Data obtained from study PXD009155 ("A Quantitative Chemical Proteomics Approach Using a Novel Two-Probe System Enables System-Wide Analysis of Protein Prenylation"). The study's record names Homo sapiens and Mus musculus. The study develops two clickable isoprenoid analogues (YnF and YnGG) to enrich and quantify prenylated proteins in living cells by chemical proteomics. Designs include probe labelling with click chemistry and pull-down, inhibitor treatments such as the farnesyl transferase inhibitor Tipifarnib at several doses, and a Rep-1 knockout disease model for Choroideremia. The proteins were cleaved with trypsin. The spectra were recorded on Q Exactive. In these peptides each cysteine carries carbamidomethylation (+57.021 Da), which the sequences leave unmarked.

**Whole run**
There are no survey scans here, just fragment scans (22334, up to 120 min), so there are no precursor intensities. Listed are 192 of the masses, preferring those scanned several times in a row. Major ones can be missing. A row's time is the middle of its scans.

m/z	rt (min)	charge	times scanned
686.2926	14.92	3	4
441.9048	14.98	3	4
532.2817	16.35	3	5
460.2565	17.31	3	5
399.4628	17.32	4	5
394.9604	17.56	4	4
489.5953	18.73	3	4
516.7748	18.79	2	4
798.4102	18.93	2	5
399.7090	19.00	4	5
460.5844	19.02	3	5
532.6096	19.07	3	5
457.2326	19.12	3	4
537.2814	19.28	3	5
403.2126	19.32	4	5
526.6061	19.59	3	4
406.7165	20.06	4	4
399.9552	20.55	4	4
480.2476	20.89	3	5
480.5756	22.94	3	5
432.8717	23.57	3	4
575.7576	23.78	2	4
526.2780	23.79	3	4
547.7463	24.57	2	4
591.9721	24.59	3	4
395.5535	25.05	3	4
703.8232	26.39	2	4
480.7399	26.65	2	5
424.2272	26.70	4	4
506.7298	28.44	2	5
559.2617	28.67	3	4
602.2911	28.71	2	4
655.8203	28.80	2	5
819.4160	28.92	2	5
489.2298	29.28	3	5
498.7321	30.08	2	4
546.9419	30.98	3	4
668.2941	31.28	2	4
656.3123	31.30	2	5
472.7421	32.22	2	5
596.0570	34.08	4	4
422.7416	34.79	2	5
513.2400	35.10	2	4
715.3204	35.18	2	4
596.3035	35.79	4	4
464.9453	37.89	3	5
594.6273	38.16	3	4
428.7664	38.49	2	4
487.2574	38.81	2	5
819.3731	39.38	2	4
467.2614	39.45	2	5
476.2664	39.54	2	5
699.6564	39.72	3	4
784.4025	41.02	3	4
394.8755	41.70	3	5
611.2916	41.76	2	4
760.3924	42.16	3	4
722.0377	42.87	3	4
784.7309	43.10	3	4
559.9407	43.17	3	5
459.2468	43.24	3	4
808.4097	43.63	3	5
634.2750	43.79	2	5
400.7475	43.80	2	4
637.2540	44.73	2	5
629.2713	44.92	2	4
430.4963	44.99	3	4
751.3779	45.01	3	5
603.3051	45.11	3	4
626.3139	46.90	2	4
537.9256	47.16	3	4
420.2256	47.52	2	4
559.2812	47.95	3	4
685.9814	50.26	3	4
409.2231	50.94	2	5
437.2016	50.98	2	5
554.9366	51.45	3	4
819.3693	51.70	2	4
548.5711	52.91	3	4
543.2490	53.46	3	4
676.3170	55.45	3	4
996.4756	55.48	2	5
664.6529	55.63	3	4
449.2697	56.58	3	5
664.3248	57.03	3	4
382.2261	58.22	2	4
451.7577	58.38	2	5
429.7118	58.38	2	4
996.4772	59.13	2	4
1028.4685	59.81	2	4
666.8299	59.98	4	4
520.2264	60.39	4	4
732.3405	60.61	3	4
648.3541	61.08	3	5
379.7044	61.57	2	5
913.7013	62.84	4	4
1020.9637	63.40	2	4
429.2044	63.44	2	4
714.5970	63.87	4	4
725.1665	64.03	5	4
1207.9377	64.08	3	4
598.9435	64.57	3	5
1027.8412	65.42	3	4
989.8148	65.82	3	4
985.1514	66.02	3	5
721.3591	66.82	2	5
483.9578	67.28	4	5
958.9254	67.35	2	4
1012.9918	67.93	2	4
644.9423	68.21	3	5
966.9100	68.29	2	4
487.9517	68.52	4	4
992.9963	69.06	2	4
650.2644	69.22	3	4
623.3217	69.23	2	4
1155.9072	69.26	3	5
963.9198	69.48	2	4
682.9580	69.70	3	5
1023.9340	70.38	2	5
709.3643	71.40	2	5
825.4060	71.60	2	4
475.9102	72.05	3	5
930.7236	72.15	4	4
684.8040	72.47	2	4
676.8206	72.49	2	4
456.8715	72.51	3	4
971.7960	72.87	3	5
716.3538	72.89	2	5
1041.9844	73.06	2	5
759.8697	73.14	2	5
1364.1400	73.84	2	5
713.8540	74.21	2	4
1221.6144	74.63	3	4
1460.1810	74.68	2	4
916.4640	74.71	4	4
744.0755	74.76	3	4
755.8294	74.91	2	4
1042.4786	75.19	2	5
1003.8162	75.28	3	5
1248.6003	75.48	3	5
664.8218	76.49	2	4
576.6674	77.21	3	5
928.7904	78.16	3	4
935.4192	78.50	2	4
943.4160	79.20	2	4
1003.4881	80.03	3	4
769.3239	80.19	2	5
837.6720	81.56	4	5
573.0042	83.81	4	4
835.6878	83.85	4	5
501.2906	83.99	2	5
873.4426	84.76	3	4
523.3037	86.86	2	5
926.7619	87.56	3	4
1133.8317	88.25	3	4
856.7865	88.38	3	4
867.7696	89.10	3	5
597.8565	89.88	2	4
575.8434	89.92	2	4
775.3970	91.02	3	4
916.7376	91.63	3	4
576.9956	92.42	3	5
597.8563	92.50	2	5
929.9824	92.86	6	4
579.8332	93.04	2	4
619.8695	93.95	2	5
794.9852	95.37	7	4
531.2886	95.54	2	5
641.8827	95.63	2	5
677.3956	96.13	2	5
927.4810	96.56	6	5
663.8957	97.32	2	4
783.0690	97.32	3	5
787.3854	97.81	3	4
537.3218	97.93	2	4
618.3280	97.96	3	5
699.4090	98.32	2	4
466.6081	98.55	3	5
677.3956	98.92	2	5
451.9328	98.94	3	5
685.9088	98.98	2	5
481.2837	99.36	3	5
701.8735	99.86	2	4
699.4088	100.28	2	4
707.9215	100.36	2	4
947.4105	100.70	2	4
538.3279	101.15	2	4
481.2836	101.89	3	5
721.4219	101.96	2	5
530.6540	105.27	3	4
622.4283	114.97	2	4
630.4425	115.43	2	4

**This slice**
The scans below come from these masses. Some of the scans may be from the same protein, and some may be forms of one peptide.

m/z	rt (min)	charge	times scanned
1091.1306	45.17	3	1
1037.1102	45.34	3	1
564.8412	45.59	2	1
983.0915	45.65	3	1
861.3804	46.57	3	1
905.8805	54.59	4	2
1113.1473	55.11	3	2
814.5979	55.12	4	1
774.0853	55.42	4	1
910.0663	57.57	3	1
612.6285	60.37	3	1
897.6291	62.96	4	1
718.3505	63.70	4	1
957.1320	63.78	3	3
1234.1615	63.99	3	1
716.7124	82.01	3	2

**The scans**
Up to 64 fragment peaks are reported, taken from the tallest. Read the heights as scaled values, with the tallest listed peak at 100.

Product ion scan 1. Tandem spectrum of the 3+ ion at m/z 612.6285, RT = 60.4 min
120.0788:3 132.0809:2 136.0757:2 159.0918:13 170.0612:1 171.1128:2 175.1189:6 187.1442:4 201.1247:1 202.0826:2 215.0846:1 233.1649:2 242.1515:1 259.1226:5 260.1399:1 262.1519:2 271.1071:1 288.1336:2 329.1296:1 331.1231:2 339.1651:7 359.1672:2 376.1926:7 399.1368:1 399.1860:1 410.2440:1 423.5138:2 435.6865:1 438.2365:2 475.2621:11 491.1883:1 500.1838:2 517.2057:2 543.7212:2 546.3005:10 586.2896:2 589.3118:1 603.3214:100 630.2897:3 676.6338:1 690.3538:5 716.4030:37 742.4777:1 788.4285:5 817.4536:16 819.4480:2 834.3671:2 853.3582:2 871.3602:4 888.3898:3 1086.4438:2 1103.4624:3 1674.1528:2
Peak assignments: 159.0918 is imm(W), 171.1128 is LG internal, 175.1189 is y1, 202.0826 is SN internal, 242.1515 is IGA internal, 260.1399 is a2, 262.1519 is y2, 288.1336 is b2, 331.1231 is TND internal, 359.1672 is y3-NH3, 376.1926 is y3, 475.2621 is y4, 500.1838 is b4-NH3, 517.2057 is b4, 546.3005 is y5, 586.2896 is y6-NH3, 603.3214 is y6, 630.2897 is b5, 716.4030 is y7, 817.4536 is y8, 871.3602 is b8-NH3, 888.3898 is b8
Possible identities: {"WTNDLGSNMTIGAVNSR": 0.99}
Source protein: Avidin (AVD, P02701, Gallus gallus), a common contaminant

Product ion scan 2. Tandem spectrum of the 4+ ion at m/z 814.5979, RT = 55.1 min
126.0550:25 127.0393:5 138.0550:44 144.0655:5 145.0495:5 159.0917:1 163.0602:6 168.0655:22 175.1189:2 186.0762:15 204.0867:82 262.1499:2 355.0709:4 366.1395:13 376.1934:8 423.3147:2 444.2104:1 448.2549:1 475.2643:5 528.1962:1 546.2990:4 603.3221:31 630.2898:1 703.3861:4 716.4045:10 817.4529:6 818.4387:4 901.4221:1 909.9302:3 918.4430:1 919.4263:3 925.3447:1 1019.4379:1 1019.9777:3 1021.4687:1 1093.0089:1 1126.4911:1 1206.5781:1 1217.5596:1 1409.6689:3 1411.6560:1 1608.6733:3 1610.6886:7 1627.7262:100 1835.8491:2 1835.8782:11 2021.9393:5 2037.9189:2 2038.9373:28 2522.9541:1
Peak assignments: 138.0550 is HexNAc fragment, 144.0655 is HexNAc fragment, 159.0917 is imm(W), 168.0655 is HexNAc-2H2O, 175.1189 is y1, 186.0762 is HexNAc-H2O, 204.0867 is HexNAc, 262.1499 is y2, 366.1395 is HexHexNAc, 376.1934 is y3, 444.2104 is TNDL internal, 475.2643 is y4, 528.1962 is Hex2HexNAc, 546.2990 is y5, 603.3221 is y6, 630.2898 is b5, 716.4045 is y7, 817.4529 is y8, 918.4430 is Y0²⁺, 1019.4379 is b9, 1019.9777 is Y1²⁺, 1206.5781 is y12, 1835.8782 is Y0, 2038.9373 is Y1
Possible identities: {"WTNDLGSNMTIGAVNSR, glycosylated (about 1419 Da of glycan, composition uncertain)": 0.90}
Source protein: Avidin (AVD, P02701, Gallus gallus), a common contaminant

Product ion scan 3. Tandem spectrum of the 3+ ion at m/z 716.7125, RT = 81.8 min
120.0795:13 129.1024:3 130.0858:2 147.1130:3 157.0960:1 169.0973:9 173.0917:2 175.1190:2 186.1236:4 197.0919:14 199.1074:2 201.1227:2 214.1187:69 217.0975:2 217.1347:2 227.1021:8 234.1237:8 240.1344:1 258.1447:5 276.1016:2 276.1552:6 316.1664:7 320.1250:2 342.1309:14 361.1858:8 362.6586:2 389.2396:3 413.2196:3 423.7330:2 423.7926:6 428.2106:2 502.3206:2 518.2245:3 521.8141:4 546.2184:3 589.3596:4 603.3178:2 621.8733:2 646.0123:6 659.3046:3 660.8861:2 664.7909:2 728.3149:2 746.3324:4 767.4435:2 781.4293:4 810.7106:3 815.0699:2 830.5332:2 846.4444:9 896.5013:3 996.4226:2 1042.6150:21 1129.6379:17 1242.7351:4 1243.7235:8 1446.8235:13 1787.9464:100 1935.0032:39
Peak assignments: 120.0795 is imm(F), 129.1024 is y1-H2O, 130.0858 is y1-NH3, 147.1130 is y1, 186.1236 is a2, 197.0919 is b2-NH3, 199.1074 is PE-CO internal, 201.1227 is LS internal, 214.1187 is b2, 227.1021 is PE internal, 258.1447 is y2-H2O, 276.1552 is y2, 361.1858 is b3, 389.2396 is y3, 502.3206 is y4, 521.8141 is y9²⁺, 589.3596 is y5, 621.8733 is y11²⁺, 830.5332 is y7, 1042.6150 is y9, 1129.6379 is y10, 1242.7351 is y11, 1446.8235 is y13
Possible identities: {"VNFPENGFLSPDKLSLLEK isolated at M+1": 0.90}
Source protein: DnaJ homolog subfamily A member 1 (DNAJA1, P31689)

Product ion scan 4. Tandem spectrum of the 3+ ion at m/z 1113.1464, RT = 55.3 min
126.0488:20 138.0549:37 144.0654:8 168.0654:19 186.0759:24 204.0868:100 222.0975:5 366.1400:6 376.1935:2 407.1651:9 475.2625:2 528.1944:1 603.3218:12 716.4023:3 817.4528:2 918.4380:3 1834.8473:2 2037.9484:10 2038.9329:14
Peak assignments: 138.0549 is HexNAc fragment, 144.0654 is HexNAc fragment, 168.0654 is HexNAc-2H2O, 186.0759 is HexNAc-H2O, 204.0868 is HexNAc, 366.1400 is HexHexNAc, 376.1935 is y3, 475.2625 is y4, 528.1944 is Hex2HexNAc, 603.3218 is y6, 716.4023 is y7, 817.4528 is y8, 918.4380 is Y0²⁺, 2038.9329 is Y1
Possible identities: {"WTNDLGSN(HexNAc5Hex3)MTIGAVNSR": 0.90}
Source protein: Avidin (AVD, P02701, Gallus gallus), a common contaminant

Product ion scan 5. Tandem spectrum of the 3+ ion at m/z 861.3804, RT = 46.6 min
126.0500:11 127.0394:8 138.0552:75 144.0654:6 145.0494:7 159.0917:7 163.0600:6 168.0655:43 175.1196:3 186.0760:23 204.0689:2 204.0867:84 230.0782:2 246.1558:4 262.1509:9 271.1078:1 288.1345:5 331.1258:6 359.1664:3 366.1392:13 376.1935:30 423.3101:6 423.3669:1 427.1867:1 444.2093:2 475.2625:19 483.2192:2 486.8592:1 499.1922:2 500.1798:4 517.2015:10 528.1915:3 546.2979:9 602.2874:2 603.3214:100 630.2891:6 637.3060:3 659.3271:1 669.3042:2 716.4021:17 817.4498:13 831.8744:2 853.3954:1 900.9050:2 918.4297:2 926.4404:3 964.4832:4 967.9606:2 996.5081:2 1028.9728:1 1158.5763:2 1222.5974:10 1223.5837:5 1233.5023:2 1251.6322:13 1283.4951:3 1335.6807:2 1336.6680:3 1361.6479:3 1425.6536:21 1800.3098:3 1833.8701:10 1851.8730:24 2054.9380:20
Peak assignments: 138.0552 is HexNAc fragment, 144.0654 is HexNAc fragment, 159.0917 is imm(W), 168.0655 is HexNAc-2H2O, 175.1196 is y1, 186.0760 is HexNAc-H2O, 204.0867 is HexNAc, 230.0782 is ND internal, 262.1509 is y2, 288.1345 is b2, 331.1258 is TND internal, 359.1664 is y3-NH3, 366.1392 is HexHexNAc, 376.1935 is y3, 444.2093 is TNDL internal, 475.2625 is y4, 499.1922 is b4-H2O, 500.1798 is b4-NH3, 517.2015 is b4, 528.1915 is Hex2HexNAc, 546.2979 is y5, 603.3214 is y6, 630.2891 is b5, 659.3271 is y13-H2O²⁺, 669.3042 is b6-H2O, 716.4021 is y7, 817.4498 is y8, 926.4404 is Y0²⁺, 964.4832 is y9, 1222.5974 is y12, 1335.6807 is y13, 1851.8730 is Y0, 2054.9380 is Y1
Possible identities: {"WTNDLGSN(HexNAc2Hex2)M(ox)TIGAVNSR": 0.90}
Source protein: Avidin (AVD, P02701, Gallus gallus), a common contaminant

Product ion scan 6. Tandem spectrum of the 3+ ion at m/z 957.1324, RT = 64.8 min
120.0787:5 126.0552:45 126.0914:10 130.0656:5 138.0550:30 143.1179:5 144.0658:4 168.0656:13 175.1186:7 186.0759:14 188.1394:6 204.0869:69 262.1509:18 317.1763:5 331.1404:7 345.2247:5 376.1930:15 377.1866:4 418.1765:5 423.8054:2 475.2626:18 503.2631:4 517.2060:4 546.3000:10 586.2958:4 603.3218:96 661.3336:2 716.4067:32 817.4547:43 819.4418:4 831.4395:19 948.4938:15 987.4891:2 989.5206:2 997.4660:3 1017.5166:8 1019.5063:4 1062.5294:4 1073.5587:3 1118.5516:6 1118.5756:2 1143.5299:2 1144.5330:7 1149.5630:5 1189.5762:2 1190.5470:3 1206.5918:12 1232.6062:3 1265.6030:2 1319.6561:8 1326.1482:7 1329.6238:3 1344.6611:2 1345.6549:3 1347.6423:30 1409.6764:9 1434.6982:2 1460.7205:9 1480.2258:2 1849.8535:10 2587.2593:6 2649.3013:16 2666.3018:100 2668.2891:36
Peak assignments: nothing assigned
Possible identities: unassigned

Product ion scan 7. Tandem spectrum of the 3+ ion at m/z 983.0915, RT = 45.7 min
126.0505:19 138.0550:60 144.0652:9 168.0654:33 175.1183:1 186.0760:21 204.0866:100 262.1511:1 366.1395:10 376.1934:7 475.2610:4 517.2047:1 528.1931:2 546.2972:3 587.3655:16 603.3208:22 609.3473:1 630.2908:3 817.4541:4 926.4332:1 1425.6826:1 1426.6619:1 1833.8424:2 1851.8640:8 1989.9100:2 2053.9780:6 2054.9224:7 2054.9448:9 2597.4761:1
Peak assignments: 138.0550 is HexNAc fragment, 144.0652 is HexNAc fragment, 168.0654 is HexNAc-2H2O, 175.1183 is y1, 186.0760 is HexNAc-H2O, 204.0866 is HexNAc, 262.1511 is y2, 366.1395 is HexHexNAc, 376.1934 is y3, 475.2610 is y4, 517.2047 is b4, 528.1931 is Hex2HexNAc, 546.2972 is y5, 603.3208 is y6, 630.2908 is b5, 817.4541 is y8, 926.4332 is Y0²⁺, 1851.8640 is Y0, 2054.9448 is Y1
Possible identities: {"WTNDLGSN(HexNAc3Hex3)M(ox)TIGAVNSR": 0.90}
Source protein: Avidin (AVD, P02701, Gallus gallus), a common contaminant

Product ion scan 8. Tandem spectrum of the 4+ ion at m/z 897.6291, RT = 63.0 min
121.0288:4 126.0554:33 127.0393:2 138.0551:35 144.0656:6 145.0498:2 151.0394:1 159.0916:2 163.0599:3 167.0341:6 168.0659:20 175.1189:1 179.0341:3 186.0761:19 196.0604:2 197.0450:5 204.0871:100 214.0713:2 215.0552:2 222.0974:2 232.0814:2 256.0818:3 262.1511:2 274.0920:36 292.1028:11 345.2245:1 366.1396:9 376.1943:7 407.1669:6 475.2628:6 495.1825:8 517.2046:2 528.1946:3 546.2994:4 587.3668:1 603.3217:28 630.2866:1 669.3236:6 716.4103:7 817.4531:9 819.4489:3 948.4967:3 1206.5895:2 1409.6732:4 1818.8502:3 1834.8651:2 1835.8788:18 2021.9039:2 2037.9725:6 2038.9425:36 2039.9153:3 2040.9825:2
Peak assignments: 138.0551 is HexNAc fragment, 144.0656 is HexNAc fragment, 159.0916 is imm(W), 168.0659 is HexNAc-2H2O, 175.1189 is y1, 186.0761 is HexNAc-H2O, 204.0871 is HexNAc, 262.1511 is y2, 274.0920 is NeuAc-H2O, 292.1028 is NeuAc, 366.1396 is HexHexNAc, 376.1943 is y3, 475.2628 is y4, 517.2046 is b4, 528.1946 is Hex2HexNAc, 546.2994 is y5, 603.3217 is y6, 630.2866 is b5, 716.4103 is y7, 817.4531 is y8, 948.4967 is y9, 1206.5895 is y12, 1835.8788 is Y0, 2038.9425 is Y1
Possible identities: {"WTNDLGSN(HexNAc4Hex4NeuAc1)MTIGAVNSR": 0.90}
Source protein: Avidin (AVD, P02701, Gallus gallus), a common contaminant

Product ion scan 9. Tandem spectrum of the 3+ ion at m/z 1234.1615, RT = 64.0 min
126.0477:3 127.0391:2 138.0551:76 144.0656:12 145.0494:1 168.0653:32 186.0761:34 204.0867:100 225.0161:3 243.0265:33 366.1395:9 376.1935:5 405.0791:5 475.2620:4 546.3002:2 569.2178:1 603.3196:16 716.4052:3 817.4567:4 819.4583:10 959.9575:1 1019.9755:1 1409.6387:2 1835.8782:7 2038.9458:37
Peak assignments: 138.0551 is HexNAc fragment, 144.0656 is HexNAc fragment, 168.0653 is HexNAc-2H2O, 186.0761 is HexNAc-H2O, 204.0867 is HexNAc, 366.1395 is HexHexNAc, 376.1935 is y3, 475.2620 is y4, 546.3002 is y5, 603.3196 is y6, 716.4052 is y7, 817.4567 is y8, 1019.9755 is Y1²⁺, 1835.8782 is Y0, 2038.9458 is Y1
Possible identities: {"WTNDLGSNMTIGAVNSR with an N-glycan of about 1865 Da, composition not settled": 0.90}
Source protein: Avidin (AVD, P02701, Gallus gallus), a common contaminant

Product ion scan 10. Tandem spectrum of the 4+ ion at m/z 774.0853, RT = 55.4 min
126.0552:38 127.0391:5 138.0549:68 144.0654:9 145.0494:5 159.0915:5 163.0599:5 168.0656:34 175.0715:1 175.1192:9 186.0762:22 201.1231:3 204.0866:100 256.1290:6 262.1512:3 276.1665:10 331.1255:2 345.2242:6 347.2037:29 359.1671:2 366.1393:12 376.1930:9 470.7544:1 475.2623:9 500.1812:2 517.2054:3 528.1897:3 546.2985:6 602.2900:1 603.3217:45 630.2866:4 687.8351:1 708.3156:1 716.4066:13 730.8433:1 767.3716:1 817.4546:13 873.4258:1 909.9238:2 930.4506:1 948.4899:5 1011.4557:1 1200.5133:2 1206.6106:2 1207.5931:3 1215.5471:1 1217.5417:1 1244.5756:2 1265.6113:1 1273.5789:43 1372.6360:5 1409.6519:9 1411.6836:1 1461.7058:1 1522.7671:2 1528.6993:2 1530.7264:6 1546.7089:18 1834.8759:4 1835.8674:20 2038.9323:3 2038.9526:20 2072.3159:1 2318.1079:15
Peak assignments: 138.0549 is HexNAc fragment, 144.0654 is HexNAc fragment, 159.0915 is imm(W), 168.0656 is HexNAc-2H2O, 175.1192 is y1, 186.0762 is HexNAc-H2O, 204.0866 is HexNAc, 262.1512 is y2, 331.1255 is TND internal, 359.1671 is y3-NH3, 366.1393 is HexHexNAc, 376.1930 is y3, 475.2623 is y4, 500.1812 is b4-NH3, 517.2054 is b4, 528.1897 is Hex2HexNAc, 546.2985 is y5, 602.2900 is a5, 603.3217 is y6, 630.2866 is b5, 716.4066 is y7, 817.4546 is y8, 948.4899 is y9, 1215.5471 is b11-H2O, 1530.7264 is y15-H2O, 1835.8674 is Y0, 2038.9526 is Y1
Possible identities: {"WTNDLGSN(HexNAc3Hex4)MTIGAVNSR": 0.90}
Source protein: Avidin (AVD, P02701, Gallus gallus), a common contaminant

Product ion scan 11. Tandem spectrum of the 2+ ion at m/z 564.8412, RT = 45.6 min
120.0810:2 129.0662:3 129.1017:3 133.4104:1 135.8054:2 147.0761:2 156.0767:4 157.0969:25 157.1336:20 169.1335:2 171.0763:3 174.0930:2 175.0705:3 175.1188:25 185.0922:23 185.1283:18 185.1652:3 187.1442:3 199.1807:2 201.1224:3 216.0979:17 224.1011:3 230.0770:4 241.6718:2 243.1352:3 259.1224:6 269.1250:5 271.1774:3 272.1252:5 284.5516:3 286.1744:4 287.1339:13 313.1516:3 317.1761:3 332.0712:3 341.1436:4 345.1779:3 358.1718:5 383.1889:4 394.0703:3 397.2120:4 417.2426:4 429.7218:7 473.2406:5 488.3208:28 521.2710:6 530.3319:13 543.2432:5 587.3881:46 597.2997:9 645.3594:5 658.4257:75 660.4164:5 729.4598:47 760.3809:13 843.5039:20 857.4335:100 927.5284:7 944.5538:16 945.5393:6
Peak assignments: 157.1336 is a2, 175.1188 is y1, 185.1283 is b2, 201.1224 is VT internal, 216.0979 is TN internal, 269.1250 is ATN-H2O internal, 271.1774 is y2-NH3, 286.1744 is b3, 287.1339 is ATN internal, 358.1718 is ATNA internal, 383.1889 is b4-NH3, 488.3208 is y4, 587.3881 is y5, 658.4257 is y6, 729.4598 is y7, 843.5039 is y8, 927.5284 is y9-NH3, 944.5538 is y9
Possible identities: {"LATNAAVTVLR": 0.99}
Source protein: T-complex protein 1 subunit theta (CCT8, P50990)
Likely co-fragmented peptide: SPSPDDILER [z=2] - 185.0922 is b2, 272.1252 is b3, 417.2426 is y3, 530.3319 is y4, 645.3594 is y5, 760.3809 is y6, 857.4335 is y7

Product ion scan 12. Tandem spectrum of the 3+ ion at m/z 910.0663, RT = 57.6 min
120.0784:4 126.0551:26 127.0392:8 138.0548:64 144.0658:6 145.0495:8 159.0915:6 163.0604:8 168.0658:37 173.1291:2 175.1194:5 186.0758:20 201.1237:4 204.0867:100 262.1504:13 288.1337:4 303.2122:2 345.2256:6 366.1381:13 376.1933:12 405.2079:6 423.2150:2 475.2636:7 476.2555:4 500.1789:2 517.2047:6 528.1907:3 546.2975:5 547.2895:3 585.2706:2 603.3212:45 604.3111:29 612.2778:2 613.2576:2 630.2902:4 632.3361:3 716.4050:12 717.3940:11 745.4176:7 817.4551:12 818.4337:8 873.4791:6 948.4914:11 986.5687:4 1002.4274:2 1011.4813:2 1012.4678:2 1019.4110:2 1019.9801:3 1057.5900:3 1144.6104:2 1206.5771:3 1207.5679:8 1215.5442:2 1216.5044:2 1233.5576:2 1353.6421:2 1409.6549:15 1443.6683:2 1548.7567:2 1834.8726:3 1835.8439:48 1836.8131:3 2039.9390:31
Peak assignments: 138.0548 is HexNAc fragment, 144.0658 is HexNAc fragment, 159.0915 is imm(W), 168.0658 is HexNAc-2H2O, 175.1194 is y1, 186.0758 is HexNAc-H2O, 204.0867 is HexNAc, 262.1504 is y2, 288.1337 is b2, 366.1381 is HexHexNAc, 376.1933 is y3, 475.2636 is y4, 500.1789 is b4-NH3, 517.2047 is b4, 528.1907 is Hex2HexNAc, 546.2975 is y5, 603.3212 is y6, 612.2778 is b5-H2O, 613.2576 is b5-NH3, 630.2902 is b5, 716.4050 is y7, 817.4551 is y8, 948.4914 is y9, 1019.4110 is b9, 1019.9801 is Y1²⁺, 1206.5771 is y12, 1215.5442 is b11-H2O, 1233.5576 is b11, 1443.6683 is b14-NH3, 1548.7567 is y15, 1835.8439 is Y0
Possible identities: {"WTNDLGSN(HexNAc2Hex3)MTIGAVNSR": 0.90}
Source protein: Avidin (AVD, P02701, Gallus gallus), a common contaminant

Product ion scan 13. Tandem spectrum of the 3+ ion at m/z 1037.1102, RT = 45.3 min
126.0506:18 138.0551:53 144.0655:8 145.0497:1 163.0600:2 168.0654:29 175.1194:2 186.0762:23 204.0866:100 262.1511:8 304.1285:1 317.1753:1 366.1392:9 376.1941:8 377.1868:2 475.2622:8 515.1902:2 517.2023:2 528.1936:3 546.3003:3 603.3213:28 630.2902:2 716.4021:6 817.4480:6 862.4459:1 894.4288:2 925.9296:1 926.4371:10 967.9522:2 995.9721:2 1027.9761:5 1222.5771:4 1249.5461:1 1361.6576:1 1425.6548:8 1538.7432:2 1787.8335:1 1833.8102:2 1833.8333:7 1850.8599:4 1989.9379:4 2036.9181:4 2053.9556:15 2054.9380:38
Peak assignments: 138.0551 is HexNAc fragment, 144.0655 is HexNAc fragment, 168.0654 is HexNAc-2H2O, 175.1194 is y1, 186.0762 is HexNAc-H2O, 204.0866 is HexNAc, 262.1511 is y2, 366.1392 is HexHexNAc, 376.1941 is y3, 475.2622 is y4, 517.2023 is b4, 528.1936 is Hex2HexNAc, 546.3003 is y5, 603.3213 is y6, 630.2902 is b5, 716.4021 is y7, 817.4480 is y8, 926.4371 is Y0²⁺, 1027.9761 is Y1²⁺, 1222.5771 is y12, 1249.5461 is b11, 2054.9380 is Y1
Possible identities: {"WTNDLGSN(HexNAc3Hex4)M(ox)TIGAVNSR": 0.90}
Source protein: Avidin (AVD, P02701, Gallus gallus), a common contaminant

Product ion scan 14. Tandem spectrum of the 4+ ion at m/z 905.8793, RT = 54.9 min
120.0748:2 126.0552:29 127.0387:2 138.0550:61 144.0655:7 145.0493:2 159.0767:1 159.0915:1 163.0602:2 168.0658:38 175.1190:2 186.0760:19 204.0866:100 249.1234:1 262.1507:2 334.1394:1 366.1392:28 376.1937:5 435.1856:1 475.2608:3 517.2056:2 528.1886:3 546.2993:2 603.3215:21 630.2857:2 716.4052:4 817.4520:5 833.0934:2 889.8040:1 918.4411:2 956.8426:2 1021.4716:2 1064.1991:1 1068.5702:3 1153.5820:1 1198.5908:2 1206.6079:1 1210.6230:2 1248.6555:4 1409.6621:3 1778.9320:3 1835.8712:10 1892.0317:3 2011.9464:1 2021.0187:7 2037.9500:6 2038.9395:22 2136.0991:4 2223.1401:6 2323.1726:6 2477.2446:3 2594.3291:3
Peak assignments: 138.0550 is HexNAc fragment, 144.0655 is HexNAc fragment, 159.0915 is imm(W), 168.0658 is HexNAc-2H2O, 175.1190 is y1, 186.0760 is HexNAc-H2O, 204.0866 is HexNAc, 262.1507 is y2, 366.1392 is HexHexNAc, 376.1937 is y3, 475.2608 is y4, 517.2056 is b4, 528.1886 is Hex2HexNAc, 546.2993 is y5, 603.3215 is y6, 630.2857 is b5, 716.4052 is y7, 817.4520 is y8, 918.4411 is Y0²⁺, 1835.8712 is Y0, 2038.9395 is Y1
Possible identities: {"WTNDLGSN(HexNAc4Hex6)MTIGAVNSR": 0.90}
Source protein: Avidin (AVD, P02701, Gallus gallus), a common contaminant

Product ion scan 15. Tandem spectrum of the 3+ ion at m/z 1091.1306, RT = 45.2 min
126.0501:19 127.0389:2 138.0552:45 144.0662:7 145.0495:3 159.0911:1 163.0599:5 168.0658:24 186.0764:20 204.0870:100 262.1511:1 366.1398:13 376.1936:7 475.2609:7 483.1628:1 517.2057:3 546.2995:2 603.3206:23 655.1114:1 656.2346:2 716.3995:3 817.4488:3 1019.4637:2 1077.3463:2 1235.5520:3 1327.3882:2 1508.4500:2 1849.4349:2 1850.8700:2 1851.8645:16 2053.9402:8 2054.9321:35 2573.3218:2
Peak assignments: 138.0552 is HexNAc fragment, 144.0662 is HexNAc fragment, 159.0911 is imm(W), 168.0658 is HexNAc-2H2O, 186.0764 is HexNAc-H2O, 204.0870 is HexNAc, 262.1511 is y2, 366.1398 is HexHexNAc, 376.1936 is y3, 475.2609 is y4, 517.2057 is b4, 546.2995 is y5, 603.3206 is y6, 716.3995 is y7, 817.4488 is y8, 1851.8645 is Y0, 2054.9321 is Y1
Possible identities: {"WTNDLGSN(HexNAc3Hex5)M(ox)TIGAVNSR": 0.90}
Source protein: Avidin (AVD, P02701, Gallus gallus), a common contaminant

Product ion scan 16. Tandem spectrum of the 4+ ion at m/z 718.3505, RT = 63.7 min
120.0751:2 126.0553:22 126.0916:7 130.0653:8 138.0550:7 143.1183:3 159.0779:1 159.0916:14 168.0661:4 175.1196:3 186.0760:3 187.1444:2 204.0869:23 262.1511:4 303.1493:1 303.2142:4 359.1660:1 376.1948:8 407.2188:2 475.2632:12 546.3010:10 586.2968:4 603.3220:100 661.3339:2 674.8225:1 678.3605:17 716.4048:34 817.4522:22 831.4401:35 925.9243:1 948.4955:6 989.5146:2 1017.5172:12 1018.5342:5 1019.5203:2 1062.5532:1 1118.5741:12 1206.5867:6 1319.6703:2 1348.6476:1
Peak assignments: 138.0550 is HexNAc fragment, 143.1183 is a2, 168.0661 is HexNAc-2H2O, 175.1196 is y1, 186.0760 is HexNAc-H2O, 204.0869 is HexNAc, 262.1511 is y2, 359.1660 is y3-NH3, 376.1948 is y3, 586.2968 is y5-NH3, 603.3220 is y5, 678.3605 is Y1³⁺, 817.4522 is y7, 1118.5741 is Y2²⁺
Possible identities: {"GIIRSVSNEGLTLNNSR carrying about 1038 Da of N-glycan of unsettled composition, taking the precursor as the M+2 isotope peak": 0.90}
Source protein: Calmodulin-regulated spectrin-associated protein 2 (Camsap2, Q8C1B1, Mus musculus)

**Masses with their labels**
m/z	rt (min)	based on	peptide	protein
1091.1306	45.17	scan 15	WTNDLGSN(HexNAc3Hex5)M(ox)TIGAVNSR	AVD of Gallus gallus, a contaminant
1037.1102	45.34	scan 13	WTNDLGSN(HexNAc3Hex4)M(ox)TIGAVNSR	AVD of Gallus gallus, a contaminant
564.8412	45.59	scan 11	LATNAAVTVLR	CCT8
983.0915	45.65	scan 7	WTNDLGSN(HexNAc3Hex3)M(ox)TIGAVNSR	AVD of Gallus gallus, a contaminant
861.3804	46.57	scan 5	WTNDLGSN(HexNAc2Hex2)M(ox)TIGAVNSR	AVD of Gallus gallus, a contaminant
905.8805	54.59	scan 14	WTNDLGSN(HexNAc4Hex6)MTIGAVNSR	AVD of Gallus gallus, a contaminant
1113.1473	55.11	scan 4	WTNDLGSN(HexNAc5Hex3)MTIGAVNSR	AVD of Gallus gallus, a contaminant
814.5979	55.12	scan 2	WTNDLGSNMTIGAVNSR with an N-glycan of about 1419 Da, composition not settled	AVD of Gallus gallus, a contaminant
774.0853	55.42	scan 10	WTNDLGSN(HexNAc3Hex4)MTIGAVNSR	AVD of Gallus gallus, a contaminant
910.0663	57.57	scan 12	WTNDLGSN(HexNAc2Hex3)MTIGAVNSR	AVD of Gallus gallus, a contaminant
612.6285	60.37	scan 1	WTNDLGSNMTIGAVNSR	AVD of Gallus gallus, a contaminant
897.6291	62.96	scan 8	WTNDLGSN(HexNAc4Hex4NeuAc1)MTIGAVNSR	AVD of Gallus gallus, a contaminant
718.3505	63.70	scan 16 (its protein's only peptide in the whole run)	GIIRSVSNEGLTLNNSR, glycosylated (about 1038 Da of glycan, composition uncertain), taking the precursor as the M+2 isotope peak	Camsap2 (rests on one peptide)
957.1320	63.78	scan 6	not assigned	-
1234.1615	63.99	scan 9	WTNDLGSNMTIGAVNSR carrying about 1865 Da of N-glycan of unsettled composition	AVD of Gallus gallus, a contaminant
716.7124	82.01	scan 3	VNFPENGFLSPDKLSLLEK isolated at M+1	DNAJA1